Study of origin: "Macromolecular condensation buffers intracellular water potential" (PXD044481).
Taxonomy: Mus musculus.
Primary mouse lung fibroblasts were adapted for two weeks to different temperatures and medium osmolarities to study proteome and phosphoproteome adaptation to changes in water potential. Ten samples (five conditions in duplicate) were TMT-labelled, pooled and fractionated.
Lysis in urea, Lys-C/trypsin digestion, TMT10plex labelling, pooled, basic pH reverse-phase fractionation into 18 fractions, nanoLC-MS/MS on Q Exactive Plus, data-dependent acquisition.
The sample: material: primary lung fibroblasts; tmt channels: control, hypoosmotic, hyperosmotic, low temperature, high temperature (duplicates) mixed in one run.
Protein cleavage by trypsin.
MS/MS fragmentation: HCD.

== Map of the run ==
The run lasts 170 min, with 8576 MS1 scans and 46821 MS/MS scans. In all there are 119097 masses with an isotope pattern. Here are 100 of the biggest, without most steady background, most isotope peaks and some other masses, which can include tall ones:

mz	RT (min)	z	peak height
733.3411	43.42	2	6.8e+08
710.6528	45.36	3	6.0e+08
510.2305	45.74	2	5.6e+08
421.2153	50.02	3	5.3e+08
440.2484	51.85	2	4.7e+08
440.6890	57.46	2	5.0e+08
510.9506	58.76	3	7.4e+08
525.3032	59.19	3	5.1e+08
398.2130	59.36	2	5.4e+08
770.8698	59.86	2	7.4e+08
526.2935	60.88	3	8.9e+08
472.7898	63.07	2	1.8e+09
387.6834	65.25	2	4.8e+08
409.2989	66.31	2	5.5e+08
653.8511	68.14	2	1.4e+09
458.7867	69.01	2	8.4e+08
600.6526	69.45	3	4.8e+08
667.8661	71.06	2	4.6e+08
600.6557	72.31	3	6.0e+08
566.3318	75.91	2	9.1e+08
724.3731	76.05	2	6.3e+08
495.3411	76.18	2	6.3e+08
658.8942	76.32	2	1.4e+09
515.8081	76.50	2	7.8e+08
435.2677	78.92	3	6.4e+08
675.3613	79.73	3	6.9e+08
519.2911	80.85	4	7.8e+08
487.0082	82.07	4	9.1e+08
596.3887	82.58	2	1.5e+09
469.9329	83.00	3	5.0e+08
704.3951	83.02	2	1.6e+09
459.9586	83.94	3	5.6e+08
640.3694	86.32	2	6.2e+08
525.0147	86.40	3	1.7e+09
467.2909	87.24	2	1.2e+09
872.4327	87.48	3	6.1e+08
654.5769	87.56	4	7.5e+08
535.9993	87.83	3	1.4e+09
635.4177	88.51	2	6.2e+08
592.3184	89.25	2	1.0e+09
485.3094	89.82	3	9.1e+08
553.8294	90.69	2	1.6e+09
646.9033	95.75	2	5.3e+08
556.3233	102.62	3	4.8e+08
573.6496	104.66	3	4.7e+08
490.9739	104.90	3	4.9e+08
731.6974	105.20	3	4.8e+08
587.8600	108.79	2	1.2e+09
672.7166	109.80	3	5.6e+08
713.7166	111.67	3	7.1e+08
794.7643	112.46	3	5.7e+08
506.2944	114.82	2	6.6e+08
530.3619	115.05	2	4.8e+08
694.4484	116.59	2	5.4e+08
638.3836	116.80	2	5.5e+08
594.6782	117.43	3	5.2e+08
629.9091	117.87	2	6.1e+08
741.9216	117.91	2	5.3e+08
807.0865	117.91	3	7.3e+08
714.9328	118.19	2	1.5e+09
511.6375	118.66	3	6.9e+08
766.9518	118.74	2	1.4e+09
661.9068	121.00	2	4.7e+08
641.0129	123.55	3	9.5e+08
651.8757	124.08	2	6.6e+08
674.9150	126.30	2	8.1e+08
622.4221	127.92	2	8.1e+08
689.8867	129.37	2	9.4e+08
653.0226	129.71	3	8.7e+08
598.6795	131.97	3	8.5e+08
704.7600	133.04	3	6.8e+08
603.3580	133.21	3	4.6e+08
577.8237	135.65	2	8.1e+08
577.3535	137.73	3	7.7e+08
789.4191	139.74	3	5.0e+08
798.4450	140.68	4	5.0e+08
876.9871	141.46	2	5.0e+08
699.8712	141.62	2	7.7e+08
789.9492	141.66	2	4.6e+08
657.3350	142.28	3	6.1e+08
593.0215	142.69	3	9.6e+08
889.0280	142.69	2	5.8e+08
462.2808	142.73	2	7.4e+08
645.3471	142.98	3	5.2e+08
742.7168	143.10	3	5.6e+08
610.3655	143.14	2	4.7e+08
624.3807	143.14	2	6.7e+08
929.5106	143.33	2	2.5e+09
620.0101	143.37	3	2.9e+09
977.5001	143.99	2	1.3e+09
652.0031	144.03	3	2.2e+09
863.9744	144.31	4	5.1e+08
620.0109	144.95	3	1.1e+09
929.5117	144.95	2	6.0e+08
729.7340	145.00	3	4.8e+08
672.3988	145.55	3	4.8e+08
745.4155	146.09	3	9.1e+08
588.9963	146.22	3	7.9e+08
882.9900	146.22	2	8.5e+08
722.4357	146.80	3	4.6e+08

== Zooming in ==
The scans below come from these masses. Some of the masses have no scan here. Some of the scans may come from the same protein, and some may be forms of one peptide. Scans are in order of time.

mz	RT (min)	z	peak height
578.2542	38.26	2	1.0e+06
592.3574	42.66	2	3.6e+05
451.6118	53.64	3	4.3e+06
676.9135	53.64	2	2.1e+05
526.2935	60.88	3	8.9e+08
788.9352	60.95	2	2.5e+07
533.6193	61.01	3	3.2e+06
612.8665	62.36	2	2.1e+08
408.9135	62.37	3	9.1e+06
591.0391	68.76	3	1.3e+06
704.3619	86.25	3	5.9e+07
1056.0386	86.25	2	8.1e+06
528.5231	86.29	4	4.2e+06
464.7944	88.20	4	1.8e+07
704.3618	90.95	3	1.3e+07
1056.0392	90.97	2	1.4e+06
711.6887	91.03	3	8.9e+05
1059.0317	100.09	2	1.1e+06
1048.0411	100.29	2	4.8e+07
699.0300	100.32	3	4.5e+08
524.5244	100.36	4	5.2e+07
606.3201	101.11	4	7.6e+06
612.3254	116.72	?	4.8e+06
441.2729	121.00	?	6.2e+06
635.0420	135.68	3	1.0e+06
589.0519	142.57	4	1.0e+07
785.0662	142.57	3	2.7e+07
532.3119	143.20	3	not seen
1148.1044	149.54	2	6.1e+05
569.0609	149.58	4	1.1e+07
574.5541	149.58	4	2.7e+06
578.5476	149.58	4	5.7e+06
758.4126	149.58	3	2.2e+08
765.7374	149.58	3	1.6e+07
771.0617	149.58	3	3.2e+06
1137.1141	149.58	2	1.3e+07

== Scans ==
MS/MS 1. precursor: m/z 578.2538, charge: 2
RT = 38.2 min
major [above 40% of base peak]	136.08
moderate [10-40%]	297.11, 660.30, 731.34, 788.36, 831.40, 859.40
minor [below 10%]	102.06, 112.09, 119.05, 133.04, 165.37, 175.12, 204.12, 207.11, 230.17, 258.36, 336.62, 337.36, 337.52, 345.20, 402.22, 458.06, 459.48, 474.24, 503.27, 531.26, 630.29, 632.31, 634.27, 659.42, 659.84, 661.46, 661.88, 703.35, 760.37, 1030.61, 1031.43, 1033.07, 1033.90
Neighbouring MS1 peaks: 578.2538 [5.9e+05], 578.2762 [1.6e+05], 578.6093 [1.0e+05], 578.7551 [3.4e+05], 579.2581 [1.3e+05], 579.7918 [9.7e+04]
Peak identities:
297.11 → y2
345.20 → b1
402.22 → b2
531.26 → b3
660.30 → b4
731.34 → b5
788.36 → b6
859.40 → b7
503.27 → a3
632.31 → a4
703.35 → a5
760.37 → a6
831.40 → a7
102.06 → Imm-E
136.08 → Imm-Y
230.17 → tag ion
Peptide: (+229.16)-DGEEAGAYD - 0.99
From: Protein disulfide-isomerase A3 (Pdia3, P27773)

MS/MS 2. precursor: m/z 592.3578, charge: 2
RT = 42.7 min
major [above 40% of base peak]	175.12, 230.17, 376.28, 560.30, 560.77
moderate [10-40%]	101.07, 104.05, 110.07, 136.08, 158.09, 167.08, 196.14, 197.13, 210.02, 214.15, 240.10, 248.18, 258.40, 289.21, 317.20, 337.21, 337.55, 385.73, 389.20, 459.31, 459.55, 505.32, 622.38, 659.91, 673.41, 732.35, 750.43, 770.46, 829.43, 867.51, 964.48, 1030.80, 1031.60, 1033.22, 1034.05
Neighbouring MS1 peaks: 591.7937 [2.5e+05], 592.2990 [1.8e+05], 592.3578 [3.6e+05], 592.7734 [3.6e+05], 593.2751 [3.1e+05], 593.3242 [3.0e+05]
Peak identities:
376.28 → y1
505.32 → y2
673.41 → y4
337.21 → y4 2+
770.46 → y5
385.73 → y5 2+
867.51 → y6
317.20 → b1
289.21 → a1
230.17 → tag ion
Peptide: (+229.16)-SPPPAEK(+229.16) - 0.70
From: BAG family molecular chaperone regulator 3 (Bag3, Q9JLV1) (or a close relative), if the peptide is right

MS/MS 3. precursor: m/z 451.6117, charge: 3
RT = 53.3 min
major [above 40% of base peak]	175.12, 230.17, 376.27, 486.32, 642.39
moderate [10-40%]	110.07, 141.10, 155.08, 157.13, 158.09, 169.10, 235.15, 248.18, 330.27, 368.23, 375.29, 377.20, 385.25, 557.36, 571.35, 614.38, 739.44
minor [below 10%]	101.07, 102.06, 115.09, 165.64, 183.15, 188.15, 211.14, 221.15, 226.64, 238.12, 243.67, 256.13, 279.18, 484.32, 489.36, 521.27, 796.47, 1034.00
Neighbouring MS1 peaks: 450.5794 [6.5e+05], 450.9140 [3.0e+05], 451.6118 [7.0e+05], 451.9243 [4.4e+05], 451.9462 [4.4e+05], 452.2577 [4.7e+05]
Peak identities:
175.12 → y1
385.25 → y3
484.32 → y4
571.35 → y5
642.39 → y6
739.44 → y7
796.47 → y8
486.32 → b2
243.67 → b2 2+
557.36 → b3
279.18 → b3 2+
614.38 → b4
158.09 → y1-NH3
368.23 → y3-NH3
235.15 → b2-NH3 2+
330.27 → a1
141.10 → int(PA-CO)
155.08 → int(GP)
169.10 → int(PA)
183.15 → int(PL-CO)
211.14 → int(PL)
238.12 → int(PAS-H2O)
256.13 → int(PAS)
101.07 → Imm-Q
230.17 → tag ion
Peptide: K(+229.16)QAGPASVPLR - 0.85 or (+229.16)-KQAGPASVPLR - 0.15
The peaks do not settle the modification site.
From: Protein disulfide-isomerase A3 (Pdia3, P27773)

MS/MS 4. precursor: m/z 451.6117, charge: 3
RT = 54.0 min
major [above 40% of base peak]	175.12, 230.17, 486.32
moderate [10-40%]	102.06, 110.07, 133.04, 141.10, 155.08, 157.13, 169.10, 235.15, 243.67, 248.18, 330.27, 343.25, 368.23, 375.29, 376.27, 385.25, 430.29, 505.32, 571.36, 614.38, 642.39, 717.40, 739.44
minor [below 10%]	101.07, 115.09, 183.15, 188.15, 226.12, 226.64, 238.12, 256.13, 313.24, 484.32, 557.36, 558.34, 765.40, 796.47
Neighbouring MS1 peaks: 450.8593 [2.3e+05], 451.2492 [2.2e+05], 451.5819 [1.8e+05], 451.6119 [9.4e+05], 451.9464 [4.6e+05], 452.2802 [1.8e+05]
Same precursor as scan 3. Recurring here: that scan's b4, y1, y3, y4, y5, y6, y7 and y8.
Peak identities:
175.12 → y1
385.25 → y3
484.32 → y4
571.36 → y5
642.39 → y6
739.44 → y7
796.47 → y8
486.32 → b2
243.67 → b2 2+
557.36 → b3
614.38 → b4
368.23 → y3-NH3
235.15 → b2-NH3 2+
330.27 → a1
141.10 → int(PA-CO)
155.08 → int(GP)
169.10 → int(PA)
226.12 → int(AGP)
238.12 → int(PAS-H2O)
256.13 → int(PAS)
101.07 → Imm-Q
230.17 → tag ion
Peptide: K(+229.16)QAGPASVPLR - 0.95
From: Protein disulfide-isomerase A3 (Pdia3, P27773)

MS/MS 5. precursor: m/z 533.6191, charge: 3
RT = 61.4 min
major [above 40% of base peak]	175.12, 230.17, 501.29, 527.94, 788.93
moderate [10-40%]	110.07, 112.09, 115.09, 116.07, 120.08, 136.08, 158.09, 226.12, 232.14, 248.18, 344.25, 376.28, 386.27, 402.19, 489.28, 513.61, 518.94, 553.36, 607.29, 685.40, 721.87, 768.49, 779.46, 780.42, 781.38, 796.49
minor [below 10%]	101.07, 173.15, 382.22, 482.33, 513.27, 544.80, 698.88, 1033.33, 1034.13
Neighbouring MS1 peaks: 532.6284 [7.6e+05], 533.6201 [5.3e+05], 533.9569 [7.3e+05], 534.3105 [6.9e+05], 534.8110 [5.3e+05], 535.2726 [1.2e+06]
Peak identities:
175.12 → y1
489.28 → y5
402.19 → y7 2+
607.29 → y11 2+
386.27 → b1
796.49 → b5
158.09 → y1-NH3
482.33 → b2-NH3
553.36 → b3-NH3
779.46 → b5-NH3
768.49 → a5
527.94 → precursor-NH3 3+
112.09 → Imm-R-NH3
136.08 → Imm-Y
230.17 → tag ion
Peptide: (+229.16)-RLAPEYEAAATR, carrying a sodium ion in place of a proton (+21.982 Da) at an undetermined site - 0.40
From: Protein disulfide-isomerase A3 (Pdia3, P27773), if the peptide is right

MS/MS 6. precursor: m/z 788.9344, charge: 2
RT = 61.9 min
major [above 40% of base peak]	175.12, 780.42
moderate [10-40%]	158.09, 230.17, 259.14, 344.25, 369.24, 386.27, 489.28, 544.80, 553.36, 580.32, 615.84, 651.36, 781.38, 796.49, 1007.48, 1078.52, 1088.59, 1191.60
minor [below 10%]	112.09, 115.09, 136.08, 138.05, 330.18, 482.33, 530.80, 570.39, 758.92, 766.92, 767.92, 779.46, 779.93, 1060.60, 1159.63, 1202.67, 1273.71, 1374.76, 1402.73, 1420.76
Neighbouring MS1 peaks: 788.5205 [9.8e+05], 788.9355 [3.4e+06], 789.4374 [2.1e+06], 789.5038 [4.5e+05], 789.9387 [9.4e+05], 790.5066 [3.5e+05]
Peak identities:
175.12 → y1
489.28 → y5
781.38 → y7
1007.48 → y9
1078.52 → y10
1191.60 → y11
386.27 → b1
570.39 → b3
796.49 → b5
1088.59 → b7
544.80 → b7 2+
1159.63 → b8
580.32 → b8 2+
615.84 → b9 2+
651.36 → b10 2+
158.09 → y1-NH3
259.14 → y2-NH3
330.18 → y3-NH3
482.33 → b2-NH3
553.36 → b3-NH3
779.46 → b5-NH3
1060.60 → a7
779.93 → precursor-H2O 2+
780.42 → precursor-NH3 2+
112.09 → Imm-R-NH3
136.08 → Imm-Y
230.17 → tag ion
Peptide: (+229.16)-RLAPEYEAAATR - 0.99
From: Protein disulfide-isomerase A3 (Pdia3, P27773)

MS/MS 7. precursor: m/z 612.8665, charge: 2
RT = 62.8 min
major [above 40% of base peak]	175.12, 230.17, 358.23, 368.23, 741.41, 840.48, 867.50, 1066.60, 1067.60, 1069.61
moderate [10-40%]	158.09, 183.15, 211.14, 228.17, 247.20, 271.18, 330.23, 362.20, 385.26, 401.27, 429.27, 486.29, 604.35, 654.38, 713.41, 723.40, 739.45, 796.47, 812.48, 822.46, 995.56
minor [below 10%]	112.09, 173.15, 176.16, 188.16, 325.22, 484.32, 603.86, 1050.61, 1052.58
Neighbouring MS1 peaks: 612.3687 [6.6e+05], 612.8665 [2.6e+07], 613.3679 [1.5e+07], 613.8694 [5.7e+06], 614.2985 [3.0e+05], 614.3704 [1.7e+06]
Against scan 3, this peptide measures about 128.09 Da lighter. Recurring here: that scan's y1, y3, y4, y7 and y8. Shifted by that mass: scan 3's b2 to 358.23 (b1 here), b3 to 429.27 (b2 here), b4 to 486.29 (b3 here).
Peak identities:
175.12 → y1
385.26 → y3
484.32 → y4
739.45 → y7
796.47 → y8
867.50 → y9
358.23 → b1
429.27 → b2
486.29 → b3
654.38 → b5
741.41 → b6
840.48 → b7
1050.61 → b9
158.09 → y1-NH3
271.18 → y2-NH3
368.23 → y3-NH3
723.40 → b6-H2O
822.46 → b7-H2O
330.23 → a1
401.27 → a2
713.41 → a6
812.48 → a7
603.86 → precursor-H2O 2+
604.35 → precursor-NH3 2+
183.15 → int(PL-CO)
211.14 → int(PL)
112.09 → Imm-R-NH3
230.17 → tag ion
Peptide: (+229.16)-QAGPASVPLR - 0.99
From: Protein disulfide-isomerase A3 (Pdia3, P27773)

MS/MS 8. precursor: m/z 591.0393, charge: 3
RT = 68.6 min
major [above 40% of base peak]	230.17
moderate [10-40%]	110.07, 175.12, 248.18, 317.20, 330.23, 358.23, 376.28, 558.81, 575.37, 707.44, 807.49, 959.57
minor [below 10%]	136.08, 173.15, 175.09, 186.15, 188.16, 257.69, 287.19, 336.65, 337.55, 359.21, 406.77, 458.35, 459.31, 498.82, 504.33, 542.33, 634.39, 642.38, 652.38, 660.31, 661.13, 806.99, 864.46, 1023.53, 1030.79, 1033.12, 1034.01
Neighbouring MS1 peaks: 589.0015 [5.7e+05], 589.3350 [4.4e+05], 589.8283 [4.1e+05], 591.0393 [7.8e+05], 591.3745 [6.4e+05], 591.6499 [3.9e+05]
Peak identities:
376.28 → y1
504.33 → y2
575.37 → y3
959.57 → y7
707.44 → y9 2+
287.19 → b1
358.23 → b2
406.77 → b4 2+
498.82 → b6 2+
542.33 → b7 2+
634.39 → b9 2+
330.23 → a2
230.17 → tag ion
Peptide: (+229.16)-GAPK(+229.16)PSSLAQK(+229.16) - 0.99
From: Vacuolar protein sorting 13D (Vps13d, B1ART2)

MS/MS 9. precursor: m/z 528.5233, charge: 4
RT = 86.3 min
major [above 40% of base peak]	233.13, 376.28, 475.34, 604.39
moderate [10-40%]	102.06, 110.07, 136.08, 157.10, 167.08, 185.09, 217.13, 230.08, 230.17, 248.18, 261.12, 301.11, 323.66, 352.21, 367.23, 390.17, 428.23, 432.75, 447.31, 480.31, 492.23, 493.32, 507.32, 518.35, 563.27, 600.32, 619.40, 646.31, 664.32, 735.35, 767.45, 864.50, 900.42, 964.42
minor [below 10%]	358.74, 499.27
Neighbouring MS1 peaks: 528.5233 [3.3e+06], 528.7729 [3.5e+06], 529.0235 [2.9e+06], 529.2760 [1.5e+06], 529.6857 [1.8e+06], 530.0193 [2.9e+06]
Peak identities:
376.28 → y1
475.34 → y2
604.39 → y3
767.45 → y4
864.50 → y5
432.75 → y5 2+
492.23 → b2
563.27 → b3
664.32 → b4
735.35 → b5
964.42 → b7
428.23 → b2-CH4SO
499.27 → b3-CH4SO
600.32 → b4-CH4SO
646.31 → b4-H2O
900.42 → b7-CH4SO
157.10 → int(PS-CO)
167.08 → int(PS-H2O)
185.09 → int(PS)
230.08 → int(ND)
233.13 → int(PY-CO)
261.12 → int(PY)
301.11 → int(AND)
390.17 → int(PYE)
102.06 → Imm-E
136.08 → Imm-Y
230.17 → tag ion
Peptide: (+229.16)-M(+15.99)DATANDVPSPYEVK(+229.16) - 0.99
From: Protein disulfide-isomerase A3 (Pdia3, P27773)

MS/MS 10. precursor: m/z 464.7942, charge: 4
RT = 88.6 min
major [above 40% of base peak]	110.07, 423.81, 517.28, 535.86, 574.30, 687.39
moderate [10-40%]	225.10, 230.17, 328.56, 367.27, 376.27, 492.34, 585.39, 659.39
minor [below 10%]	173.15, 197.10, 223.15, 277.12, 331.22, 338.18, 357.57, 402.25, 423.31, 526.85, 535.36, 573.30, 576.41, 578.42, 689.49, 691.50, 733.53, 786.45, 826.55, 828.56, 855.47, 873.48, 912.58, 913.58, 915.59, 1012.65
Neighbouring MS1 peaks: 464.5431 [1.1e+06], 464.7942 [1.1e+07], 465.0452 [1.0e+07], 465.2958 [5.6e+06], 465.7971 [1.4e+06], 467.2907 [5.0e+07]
Peak identities:
376.27 → y1
733.53 → y2
367.27 → y2 2+
423.81 → y3 2+
492.34 → y4 2+
328.56 → y4 3+
535.86 → y5 2+
357.57 → y5 3+
585.39 → y6 2+
331.22 → b1
402.25 → b2
517.28 → b3
574.30 → b4
687.39 → b5
786.45 → b6
873.48 → b7
526.85 → y5-H2O 2+
855.47 → b7-H2O
659.39 → a5
197.10 → int(SH-CO)
225.10 → int(SH)
338.18 → int(SHL)
110.07 → Imm-H
230.17 → tag ion
Peptide: (+229.16)-TADGIVSHLK(+229.16)K(+229.16) - 0.99
From: Protein disulfide-isomerase A3 (Pdia3, P27773)

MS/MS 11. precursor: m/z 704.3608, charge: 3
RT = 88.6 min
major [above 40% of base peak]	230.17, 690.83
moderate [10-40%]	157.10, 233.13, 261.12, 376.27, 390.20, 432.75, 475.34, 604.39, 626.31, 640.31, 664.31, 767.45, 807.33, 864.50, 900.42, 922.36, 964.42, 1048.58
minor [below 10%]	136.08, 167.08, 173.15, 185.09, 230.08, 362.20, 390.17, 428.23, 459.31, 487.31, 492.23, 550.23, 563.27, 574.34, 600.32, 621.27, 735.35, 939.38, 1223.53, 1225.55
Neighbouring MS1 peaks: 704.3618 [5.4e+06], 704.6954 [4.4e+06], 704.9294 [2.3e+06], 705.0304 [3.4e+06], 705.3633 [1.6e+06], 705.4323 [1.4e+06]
Same neutral mass as scan 9, in a different charge state, but 2 min later. The peaks in common include that scan's b5, b7, y1, y2, y3, y4, y5 and y5 2+.
Peak identities:
376.27 → y1
475.34 → y2
604.39 → y3
767.45 → y4
864.50 → y5
432.75 → y5 2+
1048.58 → y7
492.23 → b2
563.27 → b3
664.31 → b4
735.35 → b5
964.42 → b7
428.23 → b2-CH4SO
600.32 → b4-CH4SO
900.42 → b7-CH4SO
390.17 → int(PYE)
136.08 → Imm-Y
230.17 → tag ion
Peptide: (+229.16)-M(+15.99)DATANDVPSPYEVK(+229.16) - 0.99
From: Protein disulfide-isomerase A3 (Pdia3, P27773)

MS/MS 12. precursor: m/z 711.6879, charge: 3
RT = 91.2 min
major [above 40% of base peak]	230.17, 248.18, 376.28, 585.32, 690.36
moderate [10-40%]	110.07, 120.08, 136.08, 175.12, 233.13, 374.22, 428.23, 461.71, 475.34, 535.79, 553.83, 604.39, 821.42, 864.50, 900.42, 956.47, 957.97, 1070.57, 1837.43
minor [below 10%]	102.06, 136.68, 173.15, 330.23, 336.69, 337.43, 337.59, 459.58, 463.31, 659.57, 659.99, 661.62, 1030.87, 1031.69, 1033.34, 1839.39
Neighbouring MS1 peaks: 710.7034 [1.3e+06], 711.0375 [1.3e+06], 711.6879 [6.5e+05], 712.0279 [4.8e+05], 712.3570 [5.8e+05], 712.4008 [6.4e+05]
Peak identities: none
Peptide: none found

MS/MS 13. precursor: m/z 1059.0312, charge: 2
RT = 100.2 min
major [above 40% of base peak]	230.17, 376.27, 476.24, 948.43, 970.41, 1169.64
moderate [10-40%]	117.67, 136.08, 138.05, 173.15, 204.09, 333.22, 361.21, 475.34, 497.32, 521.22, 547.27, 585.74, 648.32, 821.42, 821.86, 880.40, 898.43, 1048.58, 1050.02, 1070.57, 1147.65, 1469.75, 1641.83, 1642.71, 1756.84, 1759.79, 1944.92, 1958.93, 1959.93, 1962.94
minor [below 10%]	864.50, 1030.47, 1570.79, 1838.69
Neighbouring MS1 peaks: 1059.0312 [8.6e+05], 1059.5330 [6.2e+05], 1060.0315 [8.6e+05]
Peak identities:
376.27 → y1
475.34 → y2
1070.57 → y7
1169.64 → y8
1469.75 → y11
1570.79 → y12
1641.83 → y13
821.42 → y13 2+
1756.84 → y14
361.21 → b1
476.24 → b2
547.27 → b3
648.32 → b4
948.43 → b7
1642.71 → b13
1030.47 → b8-NH3
333.22 → a1
1050.02 → precursor-H2O 2+
136.08 → Imm-Y
230.17 → tag ion
Peptide: (+229.16)-MDATANDVPSPYEVK(+229.16) plus a sodium ion in place of a proton (+21.982 Da), site not determined - 0.90
From: Protein disulfide-isomerase A3 (Pdia3, P27773)

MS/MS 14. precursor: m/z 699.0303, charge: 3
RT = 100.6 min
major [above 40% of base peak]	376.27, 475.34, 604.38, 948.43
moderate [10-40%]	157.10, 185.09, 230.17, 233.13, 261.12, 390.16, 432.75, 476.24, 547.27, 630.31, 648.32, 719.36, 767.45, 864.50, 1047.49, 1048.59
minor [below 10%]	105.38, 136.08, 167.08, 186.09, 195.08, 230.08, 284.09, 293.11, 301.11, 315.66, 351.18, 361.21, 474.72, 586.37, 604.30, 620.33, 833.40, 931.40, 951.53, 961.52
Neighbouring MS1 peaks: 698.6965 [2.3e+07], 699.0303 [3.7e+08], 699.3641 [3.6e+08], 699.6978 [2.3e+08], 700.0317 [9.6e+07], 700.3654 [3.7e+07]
Compared with scan 11, this peptide measures about 15.99 Da lighter. Recurring here: scan 11's y1, y2, y3, y4, y5, y5 2+ and y7. Moved by the same mass: scan 11's b2 to 476.24, b3 to 547.27, b4 to 648.32, b5 to 719.36, b7 to 948.43.
Peak identities:
376.27 → y1
475.34 → y2
604.38 → y3
767.45 → y4
864.50 → y5
432.75 → y5 2+
951.53 → y6
1048.59 → y7
361.21 → b1
476.24 → b2
547.27 → b3
648.32 → b4
719.36 → b5
833.40 → b6
948.43 → b7
1047.49 → b8
586.37 → y3-H2O
630.31 → b4-H2O
931.40 → b7-NH3
620.33 → a4
157.10 → int(PS-CO)
167.08 → int(PS-H2O)
185.09 → int(PS)
186.09 → int(AN)
230.08 → int(ND)
233.13 → int(PY-CO)
261.12 → int(PY)
293.11 → int(YE)
301.11 → int(AND)
390.16 → int(PYE)
136.08 → Imm-Y
230.17 → tag ion
Peptide: (+229.16)-MDATANDVPSPYEVK(+229.16) - 0.99
From: Protein disulfide-isomerase A3 (Pdia3, P27773)

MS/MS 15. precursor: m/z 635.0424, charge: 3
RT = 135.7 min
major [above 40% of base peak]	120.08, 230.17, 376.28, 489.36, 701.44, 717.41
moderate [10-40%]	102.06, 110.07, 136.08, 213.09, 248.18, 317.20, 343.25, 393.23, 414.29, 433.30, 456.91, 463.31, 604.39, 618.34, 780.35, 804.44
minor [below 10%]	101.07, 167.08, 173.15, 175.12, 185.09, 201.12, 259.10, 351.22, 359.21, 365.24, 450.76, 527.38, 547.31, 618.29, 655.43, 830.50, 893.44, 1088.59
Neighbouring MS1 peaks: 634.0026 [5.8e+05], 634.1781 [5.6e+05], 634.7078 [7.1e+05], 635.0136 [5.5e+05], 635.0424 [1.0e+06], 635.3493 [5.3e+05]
Peak identities:
376.28 → y1
489.36 → y2
604.39 → y3
701.44 → y4
351.22 → y4 2+
393.23 → b1
547.31 → b3
618.34 → b4
717.41 → b5
830.50 → b6
1088.59 → b9
365.24 → a1
185.09 → int(PD-CO)
201.12 → int(LS)
213.09 → int(PD)
259.10 → int(SGN)
136.08 → Imm-Y
230.17 → tag ion
Peptide: (+229.16)-YPGAVLSGNLPDLK(+229.16) via the M+1 peak - 0.99
From: Vacuolar protein sorting 13D (Vps13d, B1ART2)

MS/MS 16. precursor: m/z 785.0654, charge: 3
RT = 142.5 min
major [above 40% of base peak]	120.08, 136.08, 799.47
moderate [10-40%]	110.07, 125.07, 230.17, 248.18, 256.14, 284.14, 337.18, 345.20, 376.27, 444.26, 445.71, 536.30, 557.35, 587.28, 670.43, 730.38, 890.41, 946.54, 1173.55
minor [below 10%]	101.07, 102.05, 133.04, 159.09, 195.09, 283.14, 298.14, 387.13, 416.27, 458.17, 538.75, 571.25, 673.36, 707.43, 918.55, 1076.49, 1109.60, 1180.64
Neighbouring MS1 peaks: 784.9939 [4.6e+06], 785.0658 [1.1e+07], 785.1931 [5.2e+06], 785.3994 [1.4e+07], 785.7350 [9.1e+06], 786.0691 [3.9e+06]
Peak identities:
376.27 → y1
536.30 → y2
673.36 → y3
337.18 → y3 2+
730.38 → y4
890.41 → y5
445.71 → y5 2+
1076.49 → y6
538.75 → y6 2+
1173.55 → y7
587.28 → y7 2+
345.20 → b1
444.26 → b2
557.35 → b3
670.43 → b4
799.47 → b5
946.54 → b6
1109.60 → b7
1180.64 → b8
416.27 → a2
918.55 → a6
195.09 → int(GH)
256.14 → int(PW-CO)
284.14 → int(PW)
102.05 → Imm-E
110.07 → Imm-H
120.08 → Imm-F
133.04 → Imm-C(cam)
136.08 → Imm-Y
159.09 → Imm-W
230.17 → tag ion
Peptide: (+229.16)-DVLIEFYAPWC(+57.02)GHC(+57.02)K(+229.16) - 0.99
From: Protein disulfide-isomerase A3 (Pdia3, P27773) (or a close relative)

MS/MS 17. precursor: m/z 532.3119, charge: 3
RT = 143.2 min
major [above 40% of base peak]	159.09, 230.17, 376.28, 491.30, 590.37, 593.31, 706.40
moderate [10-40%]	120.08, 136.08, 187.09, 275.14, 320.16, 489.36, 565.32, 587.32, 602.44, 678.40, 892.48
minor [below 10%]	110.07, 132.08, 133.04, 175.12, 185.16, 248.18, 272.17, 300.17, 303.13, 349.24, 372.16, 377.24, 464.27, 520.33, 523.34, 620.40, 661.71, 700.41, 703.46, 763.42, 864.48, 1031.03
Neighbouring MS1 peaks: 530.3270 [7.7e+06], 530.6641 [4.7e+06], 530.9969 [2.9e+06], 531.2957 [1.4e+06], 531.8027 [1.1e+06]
Peak identities:
376.28 → y1
491.30 → y2
590.37 → y3
703.46 → y4
377.24 → b1
464.27 → b2
593.31 → b3
706.40 → b4
892.48 → b5
349.24 → a1
565.32 → a3
678.40 → a4
864.48 → a5
272.17 → int(LW-CO)
300.17 → int(LW)
120.08 → Imm-F
159.09 → Imm-W
230.17 → tag ion
Peptide: (+229.16)-FSELWIVDK(+229.16) - 0.99
From: Antiviral innate immune response receptor RIG-I (Rigi, Q6Q899)

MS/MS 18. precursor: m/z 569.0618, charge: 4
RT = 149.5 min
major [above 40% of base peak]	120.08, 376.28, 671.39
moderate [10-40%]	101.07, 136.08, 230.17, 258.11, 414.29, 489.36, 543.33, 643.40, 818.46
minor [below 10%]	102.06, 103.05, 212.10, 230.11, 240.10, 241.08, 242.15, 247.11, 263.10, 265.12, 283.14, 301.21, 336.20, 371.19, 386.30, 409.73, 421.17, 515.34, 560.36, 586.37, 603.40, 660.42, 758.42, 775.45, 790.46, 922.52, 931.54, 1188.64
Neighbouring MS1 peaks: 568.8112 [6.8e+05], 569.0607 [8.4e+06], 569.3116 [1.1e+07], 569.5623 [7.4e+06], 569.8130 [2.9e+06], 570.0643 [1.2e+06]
Peak identities:
376.28 → y1
489.36 → y2
603.40 → y3
660.42 → y4
775.45 → y5
922.52 → y6
301.21 → b1
414.29 → b2
543.33 → b3
671.39 → b4
818.46 → b5
931.54 → b6
1188.64 → b8
586.37 → y3-NH3
643.40 → y4-NH3
758.42 → y5-NH3
386.30 → a2
515.34 → a3
790.46 → a5
230.11 → int(EQ-CO)
240.10 → int(EQ-H2O)
242.15 → int(LQ)
258.11 → int(EQ)
263.10 → int(FD)
371.19 → int(LEQ)
421.17 → int(QEY)
101.07 → Imm-Q
102.06 → Imm-E
120.08 → Imm-F
136.08 → Imm-Y
230.17 → tag ion
Peptide: (+229.16)-ALEQFLQEYFDGNLK(+229.16) - 0.99
From: Protein disulfide-isomerase A3 (Pdia3, P27773)

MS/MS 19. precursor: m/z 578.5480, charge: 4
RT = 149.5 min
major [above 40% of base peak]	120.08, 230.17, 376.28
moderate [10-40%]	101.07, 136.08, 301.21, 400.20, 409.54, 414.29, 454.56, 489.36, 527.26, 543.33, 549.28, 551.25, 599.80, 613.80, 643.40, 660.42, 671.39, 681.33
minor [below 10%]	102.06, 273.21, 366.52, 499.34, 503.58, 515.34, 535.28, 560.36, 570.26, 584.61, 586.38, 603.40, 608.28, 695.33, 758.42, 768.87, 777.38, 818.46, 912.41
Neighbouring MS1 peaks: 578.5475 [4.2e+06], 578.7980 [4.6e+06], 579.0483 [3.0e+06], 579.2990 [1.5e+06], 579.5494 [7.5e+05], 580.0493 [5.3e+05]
Against scan 18, the neutral mass is about 37.94 Da heavier. Shared peaks include scan 18's b2, b3, b4, b5, y1, y2, y3 and y4.
Peak identities:
376.28 → y1
489.36 → y2
603.40 → y3
660.42 → y4
301.21 → b1
414.29 → b2
543.33 → b3
671.39 → b4
818.46 → b5
586.38 → y3-NH3
643.40 → y4-NH3
758.42 → y5-NH3
273.21 → a1
515.34 → a3
101.07 → Imm-Q
102.06 → Imm-E
120.08 → Imm-F
136.08 → Imm-Y
230.17 → tag ion
Peptide: (+229.16)-ALEQFLQEYFDGNLK(+229.16) with a calcium ion in place of two protons (+37.947 Da); the site is not settled - 0.90
From: Protein disulfide-isomerase A3 (Pdia3, P27773)

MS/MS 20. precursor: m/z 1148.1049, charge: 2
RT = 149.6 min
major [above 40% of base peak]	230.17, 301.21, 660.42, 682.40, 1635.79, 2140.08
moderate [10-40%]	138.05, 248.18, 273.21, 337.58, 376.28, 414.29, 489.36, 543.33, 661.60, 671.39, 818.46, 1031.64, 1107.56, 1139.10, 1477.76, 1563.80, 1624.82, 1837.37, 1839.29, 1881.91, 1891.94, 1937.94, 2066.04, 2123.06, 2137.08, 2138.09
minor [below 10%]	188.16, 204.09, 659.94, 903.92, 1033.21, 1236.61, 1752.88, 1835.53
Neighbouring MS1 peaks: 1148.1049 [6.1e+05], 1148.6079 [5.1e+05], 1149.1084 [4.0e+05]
Compared with scan 18, the neutral mass is about 21.98 Da heavier. The peaks in common include that scan's b1, b2, b3, b4, b5, y1, y2 and y4.
Peak identities:
376.28 → y1
489.36 → y2
660.42 → y4
1107.56 → y7
1236.61 → y8
1477.76 → y10
1624.82 → y11
1752.88 → y12
1881.91 → y13
301.21 → b1
414.29 → b2
543.33 → b3
671.39 → b4
818.46 → b5
1635.79 → b11
273.21 → a1
1139.10 → precursor-H2O 2+
230.17 → tag ion
Peptide: (+229.16)-ALEQFLQEYFDGNLK(+229.16), carrying a sodium ion in place of a proton (+21.982 Da) at an undetermined site - 0.90
From: Protein disulfide-isomerase A3 (Pdia3, P27773)

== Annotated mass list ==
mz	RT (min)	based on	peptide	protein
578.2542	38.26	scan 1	(+229.16)-DGEEAGAYD	Pdia3
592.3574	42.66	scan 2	(+229.16)-SPPPAEK(+229.16) (uncertain)	Bag3 (or a close relative), if the peptide is right
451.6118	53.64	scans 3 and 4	K(+229.16)QAGPASVPLR	Pdia3
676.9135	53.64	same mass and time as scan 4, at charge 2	K(+229.16)QAGPASVPLR	Pdia3
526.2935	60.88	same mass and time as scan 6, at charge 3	(+229.16)-RLAPEYEAAATR	Pdia3
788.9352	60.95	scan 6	(+229.16)-RLAPEYEAAATR	Pdia3
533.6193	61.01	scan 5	(+229.16)-RLAPEYEAAATR plus a sodium ion in place of a proton (+21.982 Da), site not determined (only a guess)	Pdia3, if the peptide is right
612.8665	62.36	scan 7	(+229.16)-QAGPASVPLR	Pdia3
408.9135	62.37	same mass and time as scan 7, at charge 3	(+229.16)-QAGPASVPLR	Pdia3
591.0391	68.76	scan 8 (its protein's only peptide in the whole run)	(+229.16)-GAPK(+229.16)PSSLAQK(+229.16)	Vps13d (rests on one peptide)
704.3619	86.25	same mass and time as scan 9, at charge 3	(+229.16)-M(+15.99)DATANDVPSPYEVK(+229.16)	Pdia3
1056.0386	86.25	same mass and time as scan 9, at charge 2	(+229.16)-M(+15.99)DATANDVPSPYEVK(+229.16)	Pdia3
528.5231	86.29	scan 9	(+229.16)-M(+15.99)DATANDVPSPYEVK(+229.16)	Pdia3
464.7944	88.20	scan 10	(+229.16)-TADGIVSHLK(+229.16)K(+229.16)	Pdia3
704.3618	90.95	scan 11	(+229.16)-M(+15.99)DATANDVPSPYEVK(+229.16)	Pdia3
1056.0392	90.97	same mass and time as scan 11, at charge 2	(+229.16)-M(+15.99)DATANDVPSPYEVK(+229.16)	Pdia3
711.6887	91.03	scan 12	unlabelled	-
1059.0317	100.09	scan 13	(+229.16)-MDATANDVPSPYEVK(+229.16) + a sodium ion in place of a proton (+21.982 Da) (site open)	Pdia3
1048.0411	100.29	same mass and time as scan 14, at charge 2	(+229.16)-MDATANDVPSPYEVK(+229.16)	Pdia3
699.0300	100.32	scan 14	(+229.16)-MDATANDVPSPYEVK(+229.16)	Pdia3
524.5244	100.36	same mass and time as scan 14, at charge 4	(+229.16)-MDATANDVPSPYEVK(+229.16)	Pdia3
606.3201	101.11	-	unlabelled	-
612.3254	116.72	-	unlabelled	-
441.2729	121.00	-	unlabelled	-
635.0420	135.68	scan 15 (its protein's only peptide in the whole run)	(+229.16)-YPGAVLSGNLPDLK(+229.16) via the M+1 peak	Vps13d (rests on one peptide)
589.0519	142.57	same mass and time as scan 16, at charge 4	(+229.16)-DVLIEFYAPWC(+57.02)GHC(+57.02)K(+229.16)	Pdia3 (or a close relative)
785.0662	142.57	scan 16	(+229.16)-DVLIEFYAPWC(+57.02)GHC(+57.02)K(+229.16)	Pdia3 (or a close relative)
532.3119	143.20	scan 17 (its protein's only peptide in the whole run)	(+229.16)-FSELWIVDK(+229.16)	Rigi (rests on one peptide)
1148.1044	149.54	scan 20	(+229.16)-ALEQFLQEYFDGNLK(+229.16), carrying a sodium ion in place of a proton (+21.982 Da) at an undetermined site	Pdia3
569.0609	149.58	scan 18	(+229.16)-ALEQFLQEYFDGNLK(+229.16)	Pdia3
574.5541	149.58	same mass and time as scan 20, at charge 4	(+229.16)-ALEQFLQEYFDGNLK(+229.16), carrying a sodium ion in place of a proton (+21.982 Da) at an undetermined site	Pdia3
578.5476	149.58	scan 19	(+229.16)-ALEQFLQEYFDGNLK(+229.16) and a calcium ion in place of two protons (+37.947 Da), position not fixed by the fragments	Pdia3
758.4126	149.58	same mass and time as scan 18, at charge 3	(+229.16)-ALEQFLQEYFDGNLK(+229.16)	Pdia3
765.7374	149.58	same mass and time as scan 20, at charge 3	(+229.16)-ALEQFLQEYFDGNLK(+229.16) + a sodium ion in place of a proton (+21.982 Da) (site open)	Pdia3
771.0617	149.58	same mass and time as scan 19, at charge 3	(+229.16)-ALEQFLQEYFDGNLK(+229.16), carrying a calcium ion in place of two protons (+37.947 Da) at an undetermined site	Pdia3
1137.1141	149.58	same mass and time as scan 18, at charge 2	(+229.16)-ALEQFLQEYFDGNLK(+229.16)	Pdia3

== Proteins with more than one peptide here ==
- Scans 1, 3, 4, 6, 7, 9, 10, 11, 13, 14, 16, 18, 19 and 20: 8 peptides of Protein disulfide-isomerase A3 (Pdia3, P27773). These scans cover residues 62-73, 108-116, 120-140, 348-362, 396-410 and 434-448 of its 505 residues. 1 of the peptides could also come from a close relative. Scan 5 may belong here too.
- Scans 8 and 15: 2 peptides of Vacuolar protein sorting 13D (Vps13d, B1ART2). These scans cover residues 871-884 and 1694-1704 of its 4390 residues.